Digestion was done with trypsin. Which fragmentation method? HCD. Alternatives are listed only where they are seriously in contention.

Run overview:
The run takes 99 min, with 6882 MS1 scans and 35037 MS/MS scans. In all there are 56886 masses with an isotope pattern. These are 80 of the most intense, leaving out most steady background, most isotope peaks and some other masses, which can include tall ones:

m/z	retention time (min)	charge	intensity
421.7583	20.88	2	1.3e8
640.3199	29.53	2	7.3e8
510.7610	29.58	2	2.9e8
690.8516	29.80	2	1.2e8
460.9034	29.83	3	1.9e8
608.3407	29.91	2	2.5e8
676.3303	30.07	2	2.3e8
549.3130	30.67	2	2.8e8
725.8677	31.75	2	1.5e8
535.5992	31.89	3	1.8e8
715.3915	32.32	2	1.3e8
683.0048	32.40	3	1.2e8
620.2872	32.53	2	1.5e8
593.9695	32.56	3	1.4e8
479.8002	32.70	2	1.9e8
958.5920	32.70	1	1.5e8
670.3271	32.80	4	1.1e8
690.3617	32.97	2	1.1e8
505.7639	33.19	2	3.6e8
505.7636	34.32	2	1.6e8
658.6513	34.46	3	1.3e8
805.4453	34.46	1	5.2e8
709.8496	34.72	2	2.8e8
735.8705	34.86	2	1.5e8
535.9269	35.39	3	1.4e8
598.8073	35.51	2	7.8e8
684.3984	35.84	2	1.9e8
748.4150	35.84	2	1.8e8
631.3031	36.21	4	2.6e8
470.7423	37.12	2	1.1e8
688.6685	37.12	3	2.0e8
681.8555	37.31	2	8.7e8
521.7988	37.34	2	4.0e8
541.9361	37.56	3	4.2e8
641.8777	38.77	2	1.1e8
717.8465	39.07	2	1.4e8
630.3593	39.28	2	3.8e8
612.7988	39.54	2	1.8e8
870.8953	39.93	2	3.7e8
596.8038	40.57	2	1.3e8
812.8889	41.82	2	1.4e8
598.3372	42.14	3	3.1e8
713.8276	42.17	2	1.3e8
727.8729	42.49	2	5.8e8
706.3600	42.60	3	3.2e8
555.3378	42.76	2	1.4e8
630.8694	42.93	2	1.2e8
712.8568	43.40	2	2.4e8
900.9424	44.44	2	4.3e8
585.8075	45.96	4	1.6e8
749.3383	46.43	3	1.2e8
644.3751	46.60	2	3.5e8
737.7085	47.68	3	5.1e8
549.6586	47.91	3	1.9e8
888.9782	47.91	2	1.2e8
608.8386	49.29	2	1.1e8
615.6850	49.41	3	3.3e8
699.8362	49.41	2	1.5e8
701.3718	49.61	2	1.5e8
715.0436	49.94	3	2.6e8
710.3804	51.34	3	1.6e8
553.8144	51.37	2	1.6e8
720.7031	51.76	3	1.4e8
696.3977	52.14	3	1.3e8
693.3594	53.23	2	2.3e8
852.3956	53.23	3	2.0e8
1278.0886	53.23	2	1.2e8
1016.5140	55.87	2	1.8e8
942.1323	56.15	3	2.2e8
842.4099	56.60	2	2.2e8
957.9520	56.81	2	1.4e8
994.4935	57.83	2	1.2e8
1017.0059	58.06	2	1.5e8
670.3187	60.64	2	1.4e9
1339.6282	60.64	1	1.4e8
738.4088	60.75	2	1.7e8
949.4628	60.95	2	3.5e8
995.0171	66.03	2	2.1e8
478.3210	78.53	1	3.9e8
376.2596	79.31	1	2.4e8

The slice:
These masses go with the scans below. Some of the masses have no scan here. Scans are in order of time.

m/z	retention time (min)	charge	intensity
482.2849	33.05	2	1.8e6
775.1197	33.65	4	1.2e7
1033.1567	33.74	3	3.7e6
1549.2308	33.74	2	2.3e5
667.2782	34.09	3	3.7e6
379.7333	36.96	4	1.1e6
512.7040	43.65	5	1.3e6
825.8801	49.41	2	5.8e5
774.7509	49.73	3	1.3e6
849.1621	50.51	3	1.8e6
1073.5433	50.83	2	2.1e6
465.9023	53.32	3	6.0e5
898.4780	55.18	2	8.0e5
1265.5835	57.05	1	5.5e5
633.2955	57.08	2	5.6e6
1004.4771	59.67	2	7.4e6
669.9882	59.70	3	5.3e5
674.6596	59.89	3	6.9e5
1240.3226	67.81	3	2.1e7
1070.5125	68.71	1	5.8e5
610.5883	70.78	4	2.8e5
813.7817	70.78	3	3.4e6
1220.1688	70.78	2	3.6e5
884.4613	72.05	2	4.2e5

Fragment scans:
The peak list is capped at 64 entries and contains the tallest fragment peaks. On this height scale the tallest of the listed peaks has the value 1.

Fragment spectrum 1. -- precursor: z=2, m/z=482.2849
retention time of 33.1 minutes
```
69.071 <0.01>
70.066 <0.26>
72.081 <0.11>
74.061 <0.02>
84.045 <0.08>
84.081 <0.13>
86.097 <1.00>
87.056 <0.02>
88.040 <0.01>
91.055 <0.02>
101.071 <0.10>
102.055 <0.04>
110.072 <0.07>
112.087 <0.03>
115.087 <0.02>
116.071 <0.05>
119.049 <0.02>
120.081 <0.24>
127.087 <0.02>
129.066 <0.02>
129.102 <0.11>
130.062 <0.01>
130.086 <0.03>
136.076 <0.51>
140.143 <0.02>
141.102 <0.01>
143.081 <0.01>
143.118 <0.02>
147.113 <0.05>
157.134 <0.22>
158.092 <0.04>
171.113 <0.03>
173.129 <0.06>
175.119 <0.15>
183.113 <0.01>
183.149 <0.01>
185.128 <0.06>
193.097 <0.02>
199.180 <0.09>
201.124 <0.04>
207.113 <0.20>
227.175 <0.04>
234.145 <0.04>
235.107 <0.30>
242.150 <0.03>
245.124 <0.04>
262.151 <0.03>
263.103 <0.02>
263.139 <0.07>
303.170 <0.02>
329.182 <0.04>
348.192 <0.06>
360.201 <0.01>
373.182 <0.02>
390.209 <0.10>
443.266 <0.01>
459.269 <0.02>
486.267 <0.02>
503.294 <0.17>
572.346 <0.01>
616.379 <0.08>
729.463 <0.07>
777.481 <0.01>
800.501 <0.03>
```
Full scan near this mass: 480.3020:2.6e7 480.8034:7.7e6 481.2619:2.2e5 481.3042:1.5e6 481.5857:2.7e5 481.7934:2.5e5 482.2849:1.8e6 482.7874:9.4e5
Marked peaks:
86.097 imm. L/I
101.071 internal GA-CO
112.087 imm. R-NH3
129.066 internal GA
136.076 imm. Y
143.118 internal LG-CO
157.134 internal AL-CO
158.092 y1-NH3
171.113 internal LG
175.119 y1
185.128 internal AL
199.180 internal LI-CO
207.113 a2
227.175 internal LI
235.107 b2
242.150 internal LGA
245.124 y2-NH3
262.151 y2
329.182 internal LGAS
348.192 b3
373.182 y4-NH3
390.209 y4
443.266 b4-H2O
486.267 y5-NH3
503.294 y5
616.379 y6
729.463 y7
800.501 y8
Assignment: YALILGASR
Reliability: 99%

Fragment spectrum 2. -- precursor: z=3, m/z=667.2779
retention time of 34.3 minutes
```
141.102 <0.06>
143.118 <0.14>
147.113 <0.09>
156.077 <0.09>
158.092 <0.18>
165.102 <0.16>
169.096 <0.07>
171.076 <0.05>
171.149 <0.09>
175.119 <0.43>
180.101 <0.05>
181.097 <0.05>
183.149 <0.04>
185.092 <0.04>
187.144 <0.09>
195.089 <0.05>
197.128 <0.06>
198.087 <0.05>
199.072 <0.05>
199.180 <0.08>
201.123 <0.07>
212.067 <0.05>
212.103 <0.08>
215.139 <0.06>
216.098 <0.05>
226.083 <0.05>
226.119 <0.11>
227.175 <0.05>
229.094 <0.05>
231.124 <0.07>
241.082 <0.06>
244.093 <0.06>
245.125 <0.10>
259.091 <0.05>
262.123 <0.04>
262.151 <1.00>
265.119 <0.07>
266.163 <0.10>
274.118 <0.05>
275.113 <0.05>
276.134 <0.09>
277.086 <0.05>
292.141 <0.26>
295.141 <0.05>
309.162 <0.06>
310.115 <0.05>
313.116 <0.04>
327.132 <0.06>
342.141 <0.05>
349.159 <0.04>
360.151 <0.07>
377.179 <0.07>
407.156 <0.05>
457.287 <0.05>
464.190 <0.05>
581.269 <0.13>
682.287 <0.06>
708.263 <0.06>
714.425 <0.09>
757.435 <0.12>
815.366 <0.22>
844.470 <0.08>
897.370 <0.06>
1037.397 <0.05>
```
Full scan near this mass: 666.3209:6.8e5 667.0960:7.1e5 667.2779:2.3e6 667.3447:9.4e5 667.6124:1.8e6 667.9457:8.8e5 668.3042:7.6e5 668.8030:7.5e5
Marked peaks: -
Assignment: unknown

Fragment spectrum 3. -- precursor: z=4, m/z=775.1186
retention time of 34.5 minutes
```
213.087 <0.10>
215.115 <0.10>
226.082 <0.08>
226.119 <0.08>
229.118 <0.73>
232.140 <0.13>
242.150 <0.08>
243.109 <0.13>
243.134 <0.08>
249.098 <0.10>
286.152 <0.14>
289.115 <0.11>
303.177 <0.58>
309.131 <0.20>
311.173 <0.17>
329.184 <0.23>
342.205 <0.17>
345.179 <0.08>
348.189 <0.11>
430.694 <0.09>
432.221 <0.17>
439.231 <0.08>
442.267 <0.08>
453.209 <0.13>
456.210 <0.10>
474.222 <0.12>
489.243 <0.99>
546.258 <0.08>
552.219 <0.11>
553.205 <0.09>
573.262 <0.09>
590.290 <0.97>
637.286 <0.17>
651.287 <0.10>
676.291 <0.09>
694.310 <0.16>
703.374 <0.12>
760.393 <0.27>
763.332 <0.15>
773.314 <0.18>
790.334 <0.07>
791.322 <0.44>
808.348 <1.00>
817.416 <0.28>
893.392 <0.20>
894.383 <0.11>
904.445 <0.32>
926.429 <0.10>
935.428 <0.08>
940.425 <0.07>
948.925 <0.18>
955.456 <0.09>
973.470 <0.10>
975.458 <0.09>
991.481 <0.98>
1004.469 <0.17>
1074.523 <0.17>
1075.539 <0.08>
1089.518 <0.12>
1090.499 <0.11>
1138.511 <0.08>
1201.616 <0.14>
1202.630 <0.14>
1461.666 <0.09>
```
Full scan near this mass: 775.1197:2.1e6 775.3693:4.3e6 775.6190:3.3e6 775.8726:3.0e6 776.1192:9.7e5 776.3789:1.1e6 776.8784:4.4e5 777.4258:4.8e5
Marked peaks:
215.115 y2-NH3
232.140 y2
243.109 internal NQ
286.152 y3-NH3
289.115 internal SSGG
303.177 y3
309.131 internal HGN
311.173 internal NPV
329.184 internal GGLT
345.179 b3
432.221 y4
439.231 internal PVNQ
453.209 b8²⁺
456.210 b4-H2O
474.222 b4
489.243 y5
573.262 y6-NH3
590.290 y6
637.286 b5
676.291 b6-H2O
694.310 b6
703.374 y7
760.393 y8
790.334 b7-H2O
791.322 b7-NH3
808.348 b7
817.416 y9
904.445 y10
940.425 b17-NH3²⁺
948.925 b17²⁺
973.470 y11-H2O
991.481 y11
1004.469 b9
1201.616 y13
1202.630 y13 iso1
Assignment: KTDEYGNPVNQVDQHGNPISSGGLTGEAGR
Reliability: 99%

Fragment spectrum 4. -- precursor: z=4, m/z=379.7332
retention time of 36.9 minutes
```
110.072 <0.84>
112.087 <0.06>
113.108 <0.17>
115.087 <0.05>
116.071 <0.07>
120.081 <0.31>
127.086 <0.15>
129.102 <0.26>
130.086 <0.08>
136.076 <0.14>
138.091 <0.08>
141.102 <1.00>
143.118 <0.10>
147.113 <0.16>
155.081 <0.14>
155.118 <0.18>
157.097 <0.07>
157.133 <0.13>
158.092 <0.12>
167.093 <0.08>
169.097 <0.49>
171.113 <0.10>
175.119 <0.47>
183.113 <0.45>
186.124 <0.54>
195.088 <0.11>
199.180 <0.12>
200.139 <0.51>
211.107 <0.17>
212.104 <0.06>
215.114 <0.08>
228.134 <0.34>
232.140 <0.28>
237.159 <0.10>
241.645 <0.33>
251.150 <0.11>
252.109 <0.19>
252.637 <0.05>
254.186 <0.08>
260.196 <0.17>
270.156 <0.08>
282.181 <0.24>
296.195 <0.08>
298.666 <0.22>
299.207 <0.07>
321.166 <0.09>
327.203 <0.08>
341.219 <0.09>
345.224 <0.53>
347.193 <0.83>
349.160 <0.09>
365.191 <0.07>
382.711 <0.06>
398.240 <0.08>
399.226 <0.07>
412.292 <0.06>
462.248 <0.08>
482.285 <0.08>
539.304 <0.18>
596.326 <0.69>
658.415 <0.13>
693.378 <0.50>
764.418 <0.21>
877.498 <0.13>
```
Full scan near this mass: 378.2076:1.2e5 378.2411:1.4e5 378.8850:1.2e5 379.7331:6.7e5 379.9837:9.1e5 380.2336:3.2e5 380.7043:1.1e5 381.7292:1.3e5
Marked peaks:
110.072 imm. H
112.087 imm. R-NH3
127.086 internal PG-CO
141.102 internal AP-CO
143.118 internal LG-CO
155.081 internal PG
158.092 y1-NH3
167.093 internal GH-CO
169.097 internal AP
171.113 internal LG
175.119 y1
195.088 internal GH
200.139 a2
211.107 b2-NH3
212.104 internal PGG
215.114 y2-NH3
228.134 b2
232.140 y2
241.645 y4²⁺
251.150 internal HL
252.109 internal GGH
270.156 y5²⁺
282.181 internal LAP
298.666 y6²⁺
299.207 internal LK(+57.02)
341.219 b3
345.224 y3
347.193 y7²⁺
349.160 internal PGGH
365.191 internal GGHL
382.711 y8²⁺
412.292 internal LLK(+57.02)
462.248 internal PGGHL
482.285 y4
539.304 y5
596.326 y6
693.378 y7
764.418 y8
877.498 y9
Assignment: LNLLK(+57.02)LAPGGHLGR
Reliability: 70%

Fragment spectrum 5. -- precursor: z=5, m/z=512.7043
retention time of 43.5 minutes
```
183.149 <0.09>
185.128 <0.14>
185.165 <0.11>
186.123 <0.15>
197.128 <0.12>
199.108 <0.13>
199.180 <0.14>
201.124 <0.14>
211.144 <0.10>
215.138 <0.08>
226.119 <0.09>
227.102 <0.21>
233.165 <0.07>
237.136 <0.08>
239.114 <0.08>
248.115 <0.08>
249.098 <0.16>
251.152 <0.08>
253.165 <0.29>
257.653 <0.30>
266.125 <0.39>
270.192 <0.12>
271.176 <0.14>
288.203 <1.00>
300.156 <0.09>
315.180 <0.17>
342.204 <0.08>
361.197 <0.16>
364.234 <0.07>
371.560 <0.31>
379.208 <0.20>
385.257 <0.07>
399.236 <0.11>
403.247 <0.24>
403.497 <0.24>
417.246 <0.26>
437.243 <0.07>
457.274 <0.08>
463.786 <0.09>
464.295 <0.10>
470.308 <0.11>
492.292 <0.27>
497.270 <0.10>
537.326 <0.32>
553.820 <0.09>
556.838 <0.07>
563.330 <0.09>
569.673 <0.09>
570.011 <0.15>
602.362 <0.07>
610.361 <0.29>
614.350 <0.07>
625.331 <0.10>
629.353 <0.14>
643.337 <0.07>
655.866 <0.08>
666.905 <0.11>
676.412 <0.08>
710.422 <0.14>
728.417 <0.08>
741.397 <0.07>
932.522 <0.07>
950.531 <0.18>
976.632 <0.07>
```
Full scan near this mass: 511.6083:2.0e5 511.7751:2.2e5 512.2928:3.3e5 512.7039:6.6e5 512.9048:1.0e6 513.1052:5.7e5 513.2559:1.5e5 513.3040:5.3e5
Marked peaks:
183.149 internal PL-CO
199.108 internal EP-CO
201.124 internal LS
211.144 internal PL
227.102 internal EP
237.136 internal HV
248.115 b2-H2O
249.098 b2-NH3
251.152 internal IH
257.653 y4²⁺
266.125 b2
270.192 y2-H2O
271.176 y2-NH3
288.203 y2
315.180 b5²⁺
361.197 b3-H2O
364.234 internal IIH
379.208 b3
399.236 y3-H2O
417.246 y3
437.243 internal PPLE
457.274 b7²⁺
464.295 a4
470.308 internal SLIR
492.292 b4
497.270 y4-NH3
537.326 b14³⁺
553.820 y9²⁺
569.673 b15³⁺
570.011 b15³⁺ iso1
610.361 y10²⁺
614.350 b11²⁺
625.331 y5-H2O
629.353 b5
643.337 y5
666.905 y11²⁺
710.422 y12²⁺
728.417 b6
932.522 y8-H2O
950.531 y8
Assignment: HQIIHVK(+57.02)GGLSLIRPPLEPEIR
Reliability: 70%

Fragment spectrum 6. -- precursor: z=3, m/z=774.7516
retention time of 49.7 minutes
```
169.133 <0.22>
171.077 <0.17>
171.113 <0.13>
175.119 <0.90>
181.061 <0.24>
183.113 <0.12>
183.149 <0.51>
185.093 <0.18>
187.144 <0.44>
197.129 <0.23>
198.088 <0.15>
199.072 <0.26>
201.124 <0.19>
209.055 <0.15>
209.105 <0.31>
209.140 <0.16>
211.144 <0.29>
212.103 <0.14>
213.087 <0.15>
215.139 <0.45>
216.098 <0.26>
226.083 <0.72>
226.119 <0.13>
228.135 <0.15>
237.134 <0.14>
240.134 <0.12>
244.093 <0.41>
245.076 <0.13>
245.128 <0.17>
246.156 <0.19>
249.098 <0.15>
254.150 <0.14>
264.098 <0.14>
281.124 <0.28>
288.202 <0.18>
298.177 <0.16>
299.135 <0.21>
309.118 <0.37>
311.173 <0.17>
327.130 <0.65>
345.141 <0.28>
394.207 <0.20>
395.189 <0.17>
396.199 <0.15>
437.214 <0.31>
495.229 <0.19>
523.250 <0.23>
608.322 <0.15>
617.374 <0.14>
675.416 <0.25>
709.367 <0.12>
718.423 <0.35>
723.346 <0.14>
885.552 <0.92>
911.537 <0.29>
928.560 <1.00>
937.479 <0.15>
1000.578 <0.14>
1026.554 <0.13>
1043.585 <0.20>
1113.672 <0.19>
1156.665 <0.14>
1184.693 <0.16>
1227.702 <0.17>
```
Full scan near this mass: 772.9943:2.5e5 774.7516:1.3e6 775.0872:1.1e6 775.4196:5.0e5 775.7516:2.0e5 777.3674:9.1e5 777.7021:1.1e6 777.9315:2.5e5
Marked peaks:
175.119 y1
216.098 a2
226.083 b2-H2O
244.093 b2
246.156 y2
327.130 b3-H2O
345.141 b3
437.214 internal HALD
617.374 y5
718.423 y6
911.537 y8-NH3
928.560 y8
1026.554 y9-NH3
1043.585 y9
1156.665 y10
1227.702 y11
Assignment: ENTLTLGTQHALDPLTTVK(+43.01)AR
Reliability: 90%

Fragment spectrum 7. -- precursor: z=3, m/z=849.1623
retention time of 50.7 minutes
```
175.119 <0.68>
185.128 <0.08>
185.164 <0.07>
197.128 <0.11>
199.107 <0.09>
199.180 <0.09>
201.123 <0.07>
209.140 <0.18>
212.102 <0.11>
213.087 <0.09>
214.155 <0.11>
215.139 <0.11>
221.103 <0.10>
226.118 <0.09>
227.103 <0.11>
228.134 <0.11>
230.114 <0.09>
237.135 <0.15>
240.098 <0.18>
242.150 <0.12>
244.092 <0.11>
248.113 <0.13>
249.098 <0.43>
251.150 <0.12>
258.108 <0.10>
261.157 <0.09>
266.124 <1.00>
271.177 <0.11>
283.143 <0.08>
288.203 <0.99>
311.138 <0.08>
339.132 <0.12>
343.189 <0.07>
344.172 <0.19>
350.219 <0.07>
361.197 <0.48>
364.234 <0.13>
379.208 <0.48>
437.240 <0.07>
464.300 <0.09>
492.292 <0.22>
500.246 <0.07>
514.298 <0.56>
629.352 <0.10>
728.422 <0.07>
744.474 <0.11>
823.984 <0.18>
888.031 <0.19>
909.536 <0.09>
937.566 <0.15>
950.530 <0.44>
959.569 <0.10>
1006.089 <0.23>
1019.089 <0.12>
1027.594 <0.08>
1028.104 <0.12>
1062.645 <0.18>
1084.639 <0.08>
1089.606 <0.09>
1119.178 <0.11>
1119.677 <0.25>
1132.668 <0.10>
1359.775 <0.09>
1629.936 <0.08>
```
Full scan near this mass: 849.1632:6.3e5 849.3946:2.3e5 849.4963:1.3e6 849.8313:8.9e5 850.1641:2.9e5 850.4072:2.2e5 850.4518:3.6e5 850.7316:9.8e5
Marked peaks:
175.119 y1
199.107 internal EP-CO
201.123 internal LS
209.140 internal HV-CO
214.155 internal QI-CO
227.103 internal EP
228.134 internal GGL
237.135 internal HV
242.150 internal QI
248.113 b2-H2O
249.098 b2-NH3
251.150 internal IH
266.124 b2
271.177 y2-NH3
288.203 y2
350.219 internal IHV
361.197 b3-H2O
364.234 internal IIH
379.208 b3
437.240 internal PPLE
464.300 a4
492.292 b4
514.298 y4
629.352 b5
728.422 b6
823.984 y15²⁺
909.536 y16²⁺
950.530 y8
1019.089 y18-NH3²⁺
1027.594 y18²⁺
1028.104 y18²⁺ iso1
1089.606 y9-NH3
1629.936 y15-NH3
Assignment: HQIIHVK(+43.01)GGLSLIRPPLEPEIR
Reliability: 40%

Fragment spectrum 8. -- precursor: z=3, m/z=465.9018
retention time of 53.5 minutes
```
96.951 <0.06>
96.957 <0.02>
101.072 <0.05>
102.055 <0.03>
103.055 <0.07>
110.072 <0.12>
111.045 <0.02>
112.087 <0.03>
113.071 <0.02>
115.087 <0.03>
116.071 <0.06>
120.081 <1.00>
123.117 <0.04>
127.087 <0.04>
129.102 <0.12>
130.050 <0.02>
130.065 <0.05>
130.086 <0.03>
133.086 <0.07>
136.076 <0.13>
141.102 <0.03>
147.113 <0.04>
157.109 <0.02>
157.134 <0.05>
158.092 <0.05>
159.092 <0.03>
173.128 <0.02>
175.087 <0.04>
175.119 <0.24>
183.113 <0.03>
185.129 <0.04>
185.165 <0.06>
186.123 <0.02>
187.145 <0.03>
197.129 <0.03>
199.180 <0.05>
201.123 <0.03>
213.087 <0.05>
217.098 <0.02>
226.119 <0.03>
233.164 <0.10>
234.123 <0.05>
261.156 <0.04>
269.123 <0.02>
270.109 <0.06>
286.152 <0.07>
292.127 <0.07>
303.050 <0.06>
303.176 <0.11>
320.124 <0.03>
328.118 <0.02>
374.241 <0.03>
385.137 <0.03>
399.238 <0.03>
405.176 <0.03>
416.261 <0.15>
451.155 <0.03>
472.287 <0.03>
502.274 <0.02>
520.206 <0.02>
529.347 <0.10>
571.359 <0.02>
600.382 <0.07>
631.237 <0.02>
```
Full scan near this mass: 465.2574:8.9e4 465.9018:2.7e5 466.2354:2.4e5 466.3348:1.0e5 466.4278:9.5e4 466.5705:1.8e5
Marked peaks:
101.072 imm. Q
112.087 imm. R-NH3
120.081 imm. F
136.076 imm. Y
157.109 y1-H2O
157.134 internal AL-CO
158.092 y1-NH3
175.119 y1
185.129 internal AL
213.087 b2
270.109 internal PDG
286.152 y2-NH3
303.176 y2
328.118 b3
385.137 b4
399.238 y3-NH3
416.261 y3
529.347 y4
600.382 y5
631.237 b6-H2O
Assignment: DPDGYTFALIQR
Reliability: 99%

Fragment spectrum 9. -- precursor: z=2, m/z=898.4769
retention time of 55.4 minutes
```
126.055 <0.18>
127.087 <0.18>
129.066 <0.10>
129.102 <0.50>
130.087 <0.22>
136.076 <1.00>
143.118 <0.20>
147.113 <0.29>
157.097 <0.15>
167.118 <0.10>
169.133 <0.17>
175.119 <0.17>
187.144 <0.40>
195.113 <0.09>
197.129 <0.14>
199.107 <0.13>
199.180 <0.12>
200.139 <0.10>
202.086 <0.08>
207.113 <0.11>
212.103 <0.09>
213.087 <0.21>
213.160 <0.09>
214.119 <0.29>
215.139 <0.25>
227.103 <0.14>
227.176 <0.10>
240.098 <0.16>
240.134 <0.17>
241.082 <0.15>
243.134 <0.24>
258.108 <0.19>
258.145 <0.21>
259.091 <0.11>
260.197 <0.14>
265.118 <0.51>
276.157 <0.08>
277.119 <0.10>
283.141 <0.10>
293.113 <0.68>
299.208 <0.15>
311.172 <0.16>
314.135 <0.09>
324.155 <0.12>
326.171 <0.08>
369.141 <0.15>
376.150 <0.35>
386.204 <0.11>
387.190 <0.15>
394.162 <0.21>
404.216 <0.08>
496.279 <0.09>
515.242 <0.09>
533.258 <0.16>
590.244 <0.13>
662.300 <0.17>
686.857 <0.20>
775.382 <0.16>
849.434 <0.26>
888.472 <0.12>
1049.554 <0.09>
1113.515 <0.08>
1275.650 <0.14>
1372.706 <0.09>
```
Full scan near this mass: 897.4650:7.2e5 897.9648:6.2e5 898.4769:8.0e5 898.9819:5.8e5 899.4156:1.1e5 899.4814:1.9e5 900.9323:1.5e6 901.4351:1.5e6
Marked peaks:
129.102 a2
130.087 y1-NH3
147.113 y1
157.097 b2
214.119 b3
260.197 y2
686.857 y12²⁺
849.434 y7
1049.554 y9
1275.650 y11
1372.706 y12
Assignment: VGGIPPPESLPSFEEIK
Reliability: 99%

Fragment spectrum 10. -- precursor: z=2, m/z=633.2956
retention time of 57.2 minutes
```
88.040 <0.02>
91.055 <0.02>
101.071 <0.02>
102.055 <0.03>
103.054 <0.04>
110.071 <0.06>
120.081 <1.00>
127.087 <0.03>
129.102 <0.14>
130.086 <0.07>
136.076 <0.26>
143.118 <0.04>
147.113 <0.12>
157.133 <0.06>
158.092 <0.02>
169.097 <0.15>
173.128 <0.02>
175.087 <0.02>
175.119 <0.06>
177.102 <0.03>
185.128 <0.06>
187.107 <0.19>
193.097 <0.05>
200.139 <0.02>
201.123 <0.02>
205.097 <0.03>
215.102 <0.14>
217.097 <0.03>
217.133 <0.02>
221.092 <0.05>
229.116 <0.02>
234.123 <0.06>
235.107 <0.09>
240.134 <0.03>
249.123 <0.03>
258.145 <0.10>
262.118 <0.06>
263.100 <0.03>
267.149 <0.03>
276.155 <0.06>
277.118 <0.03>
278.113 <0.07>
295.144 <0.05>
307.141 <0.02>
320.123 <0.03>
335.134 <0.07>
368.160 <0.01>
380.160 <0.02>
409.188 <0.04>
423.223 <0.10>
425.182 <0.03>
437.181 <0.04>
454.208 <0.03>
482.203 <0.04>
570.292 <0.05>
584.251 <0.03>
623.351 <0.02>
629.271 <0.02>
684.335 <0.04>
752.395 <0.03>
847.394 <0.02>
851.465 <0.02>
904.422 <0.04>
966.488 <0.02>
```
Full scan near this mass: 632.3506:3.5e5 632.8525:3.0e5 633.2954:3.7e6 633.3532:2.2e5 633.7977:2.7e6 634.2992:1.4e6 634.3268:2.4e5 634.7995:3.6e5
Marked peaks:
88.040 imm. D
102.055 imm. E
120.081 imm. F
129.102 y1-H2O
130.086 y1-NH3
136.076 imm. Y
147.113 y1
177.102 internal FG-CO
187.107 a2
193.097 internal GY-CO
205.097 internal FG
215.102 b2
221.092 internal GY
234.123 internal NF-CO
235.107 internal DF-CO
249.123 internal FE-CO
258.145 y2-H2O
262.118 internal NF
263.100 internal DF
267.149 internal FF-CO
276.155 y2
277.118 internal FE
278.113 internal YN
295.144 internal FF
320.123 internal DFG
335.134 internal GYN
368.160 internal FGY
409.188 internal NFF
423.223 y3
425.182 internal YNF
482.203 internal FGYN
570.292 y4
684.335 y5
847.394 y6
904.422 y7
Assignment: VDFGYNFFEK
Reliability: 99%

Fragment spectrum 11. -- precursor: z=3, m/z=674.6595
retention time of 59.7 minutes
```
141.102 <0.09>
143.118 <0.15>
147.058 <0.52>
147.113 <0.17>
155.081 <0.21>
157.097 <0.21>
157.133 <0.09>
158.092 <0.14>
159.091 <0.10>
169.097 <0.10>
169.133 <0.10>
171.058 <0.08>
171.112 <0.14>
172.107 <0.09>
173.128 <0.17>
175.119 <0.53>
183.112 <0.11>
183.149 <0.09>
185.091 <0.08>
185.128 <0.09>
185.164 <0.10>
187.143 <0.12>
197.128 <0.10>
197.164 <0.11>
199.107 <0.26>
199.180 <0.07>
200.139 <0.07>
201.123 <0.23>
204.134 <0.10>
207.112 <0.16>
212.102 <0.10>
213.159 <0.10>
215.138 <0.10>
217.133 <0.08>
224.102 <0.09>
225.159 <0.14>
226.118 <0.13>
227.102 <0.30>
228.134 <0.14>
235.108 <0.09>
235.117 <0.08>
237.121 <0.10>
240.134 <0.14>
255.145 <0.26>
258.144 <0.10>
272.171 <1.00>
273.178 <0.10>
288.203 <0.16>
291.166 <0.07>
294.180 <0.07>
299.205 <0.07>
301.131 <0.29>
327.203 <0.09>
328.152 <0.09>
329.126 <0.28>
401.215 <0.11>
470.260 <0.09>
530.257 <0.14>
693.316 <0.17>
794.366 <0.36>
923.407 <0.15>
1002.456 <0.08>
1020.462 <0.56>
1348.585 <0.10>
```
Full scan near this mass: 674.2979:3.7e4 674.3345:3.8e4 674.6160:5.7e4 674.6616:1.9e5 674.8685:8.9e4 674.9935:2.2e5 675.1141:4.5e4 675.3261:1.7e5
Marked peaks:
157.097 b2
158.092 y1-NH3
175.119 y1
240.134 internal GLS-H2O
255.145 y2-NH3
258.144 internal GLS
272.171 y2
299.205 a4
327.203 b4
328.152 internal PET
329.126 internal PGC(+71.04)
401.215 y3
530.257 y4
693.316 y5
794.366 y6
923.407 y7
1002.456 y8-H2O
1020.462 y8
1348.585 y11
Assignment: GVLGLSFPGC(+71.04)PETYEEPR
Reliability: 70%

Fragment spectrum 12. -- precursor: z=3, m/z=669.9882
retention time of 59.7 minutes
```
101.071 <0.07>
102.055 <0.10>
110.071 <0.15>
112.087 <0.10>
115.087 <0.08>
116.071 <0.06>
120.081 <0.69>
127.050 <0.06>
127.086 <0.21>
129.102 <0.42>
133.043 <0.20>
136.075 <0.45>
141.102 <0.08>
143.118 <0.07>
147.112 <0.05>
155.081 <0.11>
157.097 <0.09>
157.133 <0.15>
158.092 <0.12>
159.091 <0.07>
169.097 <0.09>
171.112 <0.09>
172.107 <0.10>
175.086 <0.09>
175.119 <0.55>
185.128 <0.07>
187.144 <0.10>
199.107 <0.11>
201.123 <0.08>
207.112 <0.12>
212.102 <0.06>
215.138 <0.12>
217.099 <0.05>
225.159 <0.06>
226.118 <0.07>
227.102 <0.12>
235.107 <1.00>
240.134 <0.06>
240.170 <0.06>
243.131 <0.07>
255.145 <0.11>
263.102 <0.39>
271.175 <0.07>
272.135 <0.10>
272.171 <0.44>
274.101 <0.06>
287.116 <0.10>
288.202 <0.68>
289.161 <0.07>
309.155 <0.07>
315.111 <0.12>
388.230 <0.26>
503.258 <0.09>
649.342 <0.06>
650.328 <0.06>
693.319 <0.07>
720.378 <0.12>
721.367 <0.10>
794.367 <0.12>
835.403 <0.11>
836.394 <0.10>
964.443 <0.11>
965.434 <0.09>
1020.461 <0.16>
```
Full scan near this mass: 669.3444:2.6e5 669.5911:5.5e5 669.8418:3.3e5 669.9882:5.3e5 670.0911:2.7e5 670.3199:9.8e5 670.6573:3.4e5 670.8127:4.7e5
Marked peaks:
102.055 imm. E
112.087 imm. R-NH3
120.081 imm. F
129.102 a2
133.043 imm. C(cam)
136.075 imm. Y
157.097 b2
158.092 y1-NH3
175.119 y1
255.145 y2-NH3
272.171 y2
315.111 internal PGC(+57.02)
693.319 y5
794.367 y6
1020.461 y8
Assignment: GVLGLSFPGC(+57.02)PETYEEPR
Reliability: 90%
Likely interfering peptide: DFLEDAFNVNR, 2+, precursor 670.32. Ions: b2 263.102, y2 289.161, y3 388.230, y5 649.342, y6 720.378, y7 835.403, y8 964.443

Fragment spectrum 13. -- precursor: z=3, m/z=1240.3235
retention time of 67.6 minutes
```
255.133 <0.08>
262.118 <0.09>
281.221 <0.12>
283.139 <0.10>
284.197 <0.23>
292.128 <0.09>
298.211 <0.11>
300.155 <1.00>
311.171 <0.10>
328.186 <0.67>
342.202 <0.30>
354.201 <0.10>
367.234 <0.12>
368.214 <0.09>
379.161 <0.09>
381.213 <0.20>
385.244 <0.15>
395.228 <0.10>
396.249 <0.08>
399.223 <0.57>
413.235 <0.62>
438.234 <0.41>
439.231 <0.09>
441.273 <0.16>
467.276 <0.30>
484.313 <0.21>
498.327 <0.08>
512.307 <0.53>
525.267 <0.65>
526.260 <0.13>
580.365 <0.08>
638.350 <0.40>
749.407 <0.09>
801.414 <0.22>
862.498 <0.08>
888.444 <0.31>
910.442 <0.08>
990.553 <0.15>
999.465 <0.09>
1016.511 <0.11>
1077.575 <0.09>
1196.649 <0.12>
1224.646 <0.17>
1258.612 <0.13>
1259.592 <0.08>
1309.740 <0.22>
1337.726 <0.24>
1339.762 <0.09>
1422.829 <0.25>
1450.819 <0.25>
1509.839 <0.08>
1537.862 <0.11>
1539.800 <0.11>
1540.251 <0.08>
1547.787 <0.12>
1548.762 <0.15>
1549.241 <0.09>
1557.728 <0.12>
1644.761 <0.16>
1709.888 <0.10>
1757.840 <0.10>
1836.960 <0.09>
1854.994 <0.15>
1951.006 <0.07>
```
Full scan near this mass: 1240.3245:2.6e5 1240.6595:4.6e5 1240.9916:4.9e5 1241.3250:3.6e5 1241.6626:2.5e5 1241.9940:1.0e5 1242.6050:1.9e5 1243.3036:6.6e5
Marked peaks:
283.139 internal PGQ
292.128 internal SGF
298.211 internal LAI
300.155 internal DLA
311.171 internal PVN
328.186 b3
342.202 internal LDL
379.161 internal QSY
381.213 y3
438.234 y4
441.273 b4
484.313 a5
512.307 b5
525.267 y5
638.350 y6
801.414 y7
888.444 y8
1016.511 y9
1258.612 y11
1547.787 y28²⁺
1557.728 y14
1644.761 y15
1757.840 y16
Assignment: VLDLAIPVNRPGQLQSFLLSGNQNQQSYLSGFSK
Reliability: 90%

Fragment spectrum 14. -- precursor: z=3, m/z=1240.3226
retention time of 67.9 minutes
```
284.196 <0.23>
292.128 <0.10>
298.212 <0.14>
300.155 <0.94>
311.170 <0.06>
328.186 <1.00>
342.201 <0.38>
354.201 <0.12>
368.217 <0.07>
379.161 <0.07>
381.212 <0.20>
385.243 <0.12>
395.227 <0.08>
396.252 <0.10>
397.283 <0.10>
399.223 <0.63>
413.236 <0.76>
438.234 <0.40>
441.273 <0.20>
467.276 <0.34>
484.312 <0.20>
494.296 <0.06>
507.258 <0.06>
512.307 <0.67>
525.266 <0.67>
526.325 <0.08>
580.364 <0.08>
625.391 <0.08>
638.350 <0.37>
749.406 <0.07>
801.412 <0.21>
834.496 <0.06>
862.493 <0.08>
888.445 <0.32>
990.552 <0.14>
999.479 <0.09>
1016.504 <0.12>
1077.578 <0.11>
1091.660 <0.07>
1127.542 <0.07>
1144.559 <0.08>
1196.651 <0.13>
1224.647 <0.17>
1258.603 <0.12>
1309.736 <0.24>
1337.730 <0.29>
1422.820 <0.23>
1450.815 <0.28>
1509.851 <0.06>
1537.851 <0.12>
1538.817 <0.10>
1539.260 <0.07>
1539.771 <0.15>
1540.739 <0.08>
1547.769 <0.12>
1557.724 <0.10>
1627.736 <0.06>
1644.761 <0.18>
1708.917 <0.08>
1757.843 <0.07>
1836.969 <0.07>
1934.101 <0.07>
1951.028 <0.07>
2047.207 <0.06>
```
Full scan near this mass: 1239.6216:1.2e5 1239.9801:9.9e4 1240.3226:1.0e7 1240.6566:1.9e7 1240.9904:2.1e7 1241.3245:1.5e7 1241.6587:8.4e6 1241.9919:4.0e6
The same precursor as scan 13 and at about the same time. Shared peaks include that scan's y6, y7, y8, y9, y11, y14, y15 and y16.
Marked peaks:
292.128 internal SGF
298.212 internal LAI
300.155 internal DLA
311.170 internal PVN
328.186 b3
342.201 internal LDL
379.161 internal QSY
381.212 y3
413.236 internal LDLA
438.234 y4
441.273 b4
484.312 a5
494.296 b5-H2O
507.258 y5-H2O
512.307 b5
525.266 y5
625.391 b6
638.350 y6
801.412 y7
888.445 y8
999.479 y9-NH3
1016.504 y9
1091.660 b10
1127.542 y10-NH3
1144.559 y10
1258.603 y11
1539.260 y28-NH3²⁺
1539.771 y28-NH3²⁺ iso1
1557.724 y14
1627.736 y15-NH3
1644.761 y15
1757.843 y16
Assignment: VLDLAIPVNRPGQLQSFLLSGNQNQQSYLSGFSK
Reliability: 99%

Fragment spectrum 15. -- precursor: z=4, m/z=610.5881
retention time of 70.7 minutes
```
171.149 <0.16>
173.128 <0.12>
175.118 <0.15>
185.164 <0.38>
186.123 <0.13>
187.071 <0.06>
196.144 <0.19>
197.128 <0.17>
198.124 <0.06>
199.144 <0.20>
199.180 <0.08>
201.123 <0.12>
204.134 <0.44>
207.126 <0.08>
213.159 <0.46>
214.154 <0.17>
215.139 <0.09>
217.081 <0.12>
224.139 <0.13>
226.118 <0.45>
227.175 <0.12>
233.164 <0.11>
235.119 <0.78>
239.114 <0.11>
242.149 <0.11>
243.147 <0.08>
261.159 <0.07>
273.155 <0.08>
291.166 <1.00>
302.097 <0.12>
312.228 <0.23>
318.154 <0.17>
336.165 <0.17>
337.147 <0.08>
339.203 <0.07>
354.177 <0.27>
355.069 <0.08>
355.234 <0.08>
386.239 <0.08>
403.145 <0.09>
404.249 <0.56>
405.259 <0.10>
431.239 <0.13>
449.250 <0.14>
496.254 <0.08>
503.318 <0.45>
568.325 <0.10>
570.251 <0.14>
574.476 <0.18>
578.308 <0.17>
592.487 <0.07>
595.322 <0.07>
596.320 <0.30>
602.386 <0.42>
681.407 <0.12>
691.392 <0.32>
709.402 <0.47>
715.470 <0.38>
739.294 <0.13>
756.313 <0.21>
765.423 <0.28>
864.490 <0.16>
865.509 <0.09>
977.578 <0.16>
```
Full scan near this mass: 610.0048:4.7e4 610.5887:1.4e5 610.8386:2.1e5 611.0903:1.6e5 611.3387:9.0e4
Marked peaks:
171.149 internal VV-CO
173.128 internal LS-CO
185.164 internal LV-CO
186.123 y2-H2O
187.071 internal DA
197.128 internal TI-H2O
198.124 internal PQ-CO
199.144 internal VV
199.180 internal IL-CO
201.123 internal LS
204.134 y2
207.126 a2
213.159 internal LV
215.139 internal TI
217.081 internal TD
226.118 internal PQ
227.175 internal IL
233.164 internal IF-CO
235.119 b2
239.114 internal HT
261.159 internal IF
273.155 y3-H2O
291.166 y3
302.097 internal DAD
312.228 internal LVV
318.154 b3-H2O
336.165 b3
339.203 internal LPQ
354.177 internal PQQ
386.239 y4-H2O
403.145 internal TDAD
404.249 y4
431.239 b4-H2O
449.250 b4
503.318 y5
568.325 a5
570.251 internal PQQTD
578.308 b5-H2O
596.320 b5
602.386 y6
681.407 a6
691.392 b6-H2O
709.402 b6
715.470 y7
Assignment: PHTIFLPQQTDADFILVVLSGK
Reliability: 99%

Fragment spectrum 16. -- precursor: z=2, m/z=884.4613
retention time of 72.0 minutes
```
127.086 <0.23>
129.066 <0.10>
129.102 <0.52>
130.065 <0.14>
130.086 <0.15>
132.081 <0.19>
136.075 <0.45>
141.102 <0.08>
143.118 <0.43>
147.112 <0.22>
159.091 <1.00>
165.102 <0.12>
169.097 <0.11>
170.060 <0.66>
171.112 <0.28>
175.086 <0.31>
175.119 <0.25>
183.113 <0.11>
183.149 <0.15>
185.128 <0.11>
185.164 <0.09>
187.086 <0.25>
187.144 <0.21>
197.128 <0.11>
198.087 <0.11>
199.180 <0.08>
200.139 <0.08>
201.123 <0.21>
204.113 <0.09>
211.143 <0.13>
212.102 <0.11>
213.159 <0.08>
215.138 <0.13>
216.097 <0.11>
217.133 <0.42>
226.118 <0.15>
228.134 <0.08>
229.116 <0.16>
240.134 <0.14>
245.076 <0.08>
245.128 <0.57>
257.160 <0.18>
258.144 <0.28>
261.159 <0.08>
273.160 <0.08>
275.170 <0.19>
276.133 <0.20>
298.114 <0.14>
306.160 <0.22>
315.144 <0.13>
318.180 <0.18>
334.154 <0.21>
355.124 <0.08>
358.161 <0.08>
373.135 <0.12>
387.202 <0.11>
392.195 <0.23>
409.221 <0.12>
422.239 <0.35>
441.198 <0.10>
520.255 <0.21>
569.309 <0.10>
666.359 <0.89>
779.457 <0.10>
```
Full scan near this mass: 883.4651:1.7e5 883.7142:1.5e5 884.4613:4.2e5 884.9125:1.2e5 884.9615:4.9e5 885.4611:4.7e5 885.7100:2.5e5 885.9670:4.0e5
Marked peaks:
129.102 y1-H2O
130.086 y1-NH3
143.118 a2
147.112 y1
159.091 imm. W
171.112 b2
257.160 y2-H2O
258.144 y2-NH3
275.170 y2
318.180 b3
355.124 internal QED-H2O
358.161 internal EDI
373.135 internal QED
392.195 internal PFF
422.239 y3
520.255 internal PFFQ
569.309 y4
666.359 y5
Assignment: GIFWQEDIIPFFQK
Reliability: 99%

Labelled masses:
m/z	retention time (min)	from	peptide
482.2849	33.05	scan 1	YALILGASR
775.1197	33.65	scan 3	KTDEYGNPVNQVDQHGNPISSGGLTGEAGR
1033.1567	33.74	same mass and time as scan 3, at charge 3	KTDEYGNPVNQVDQHGNPISSGGLTGEAGR
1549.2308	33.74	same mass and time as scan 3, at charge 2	KTDEYGNPVNQVDQHGNPISSGGLTGEAGR
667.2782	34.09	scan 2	unknown
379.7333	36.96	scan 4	LNLLK(+57.02)LAPGGHLGR (uncertain)
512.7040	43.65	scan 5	HQIIHVK(+57.02)GGLSLIRPPLEPEIR (uncertain)
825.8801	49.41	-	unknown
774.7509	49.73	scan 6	ENTLTLGTQHALDPLTTVK(+43.01)AR
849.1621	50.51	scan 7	HQIIHVK(+43.01)GGLSLIRPPLEPEIR (only a guess)
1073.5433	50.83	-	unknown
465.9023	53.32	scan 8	DPDGYTFALIQR
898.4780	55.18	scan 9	VGGIPPPESLPSFEEIK
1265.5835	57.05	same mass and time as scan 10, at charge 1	VDFGYNFFEK
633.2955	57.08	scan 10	VDFGYNFFEK
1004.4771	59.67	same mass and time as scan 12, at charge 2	GVLGLSFPGC(+57.02)PETYEEPR
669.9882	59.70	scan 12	GVLGLSFPGC(+57.02)PETYEEPR
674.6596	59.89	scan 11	GVLGLSFPGC(+71.04)PETYEEPR (uncertain)
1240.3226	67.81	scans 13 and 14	VLDLAIPVNRPGQLQSFLLSGNQNQQSYLSGFSK
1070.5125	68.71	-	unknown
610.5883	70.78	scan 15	PHTIFLPQQTDADFILVVLSGK
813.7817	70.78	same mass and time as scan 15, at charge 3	PHTIFLPQQTDADFILVVLSGK
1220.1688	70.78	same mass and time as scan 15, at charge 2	PHTIFLPQQTDADFILVVLSGK
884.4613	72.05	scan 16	GIFWQEDIIPFFQK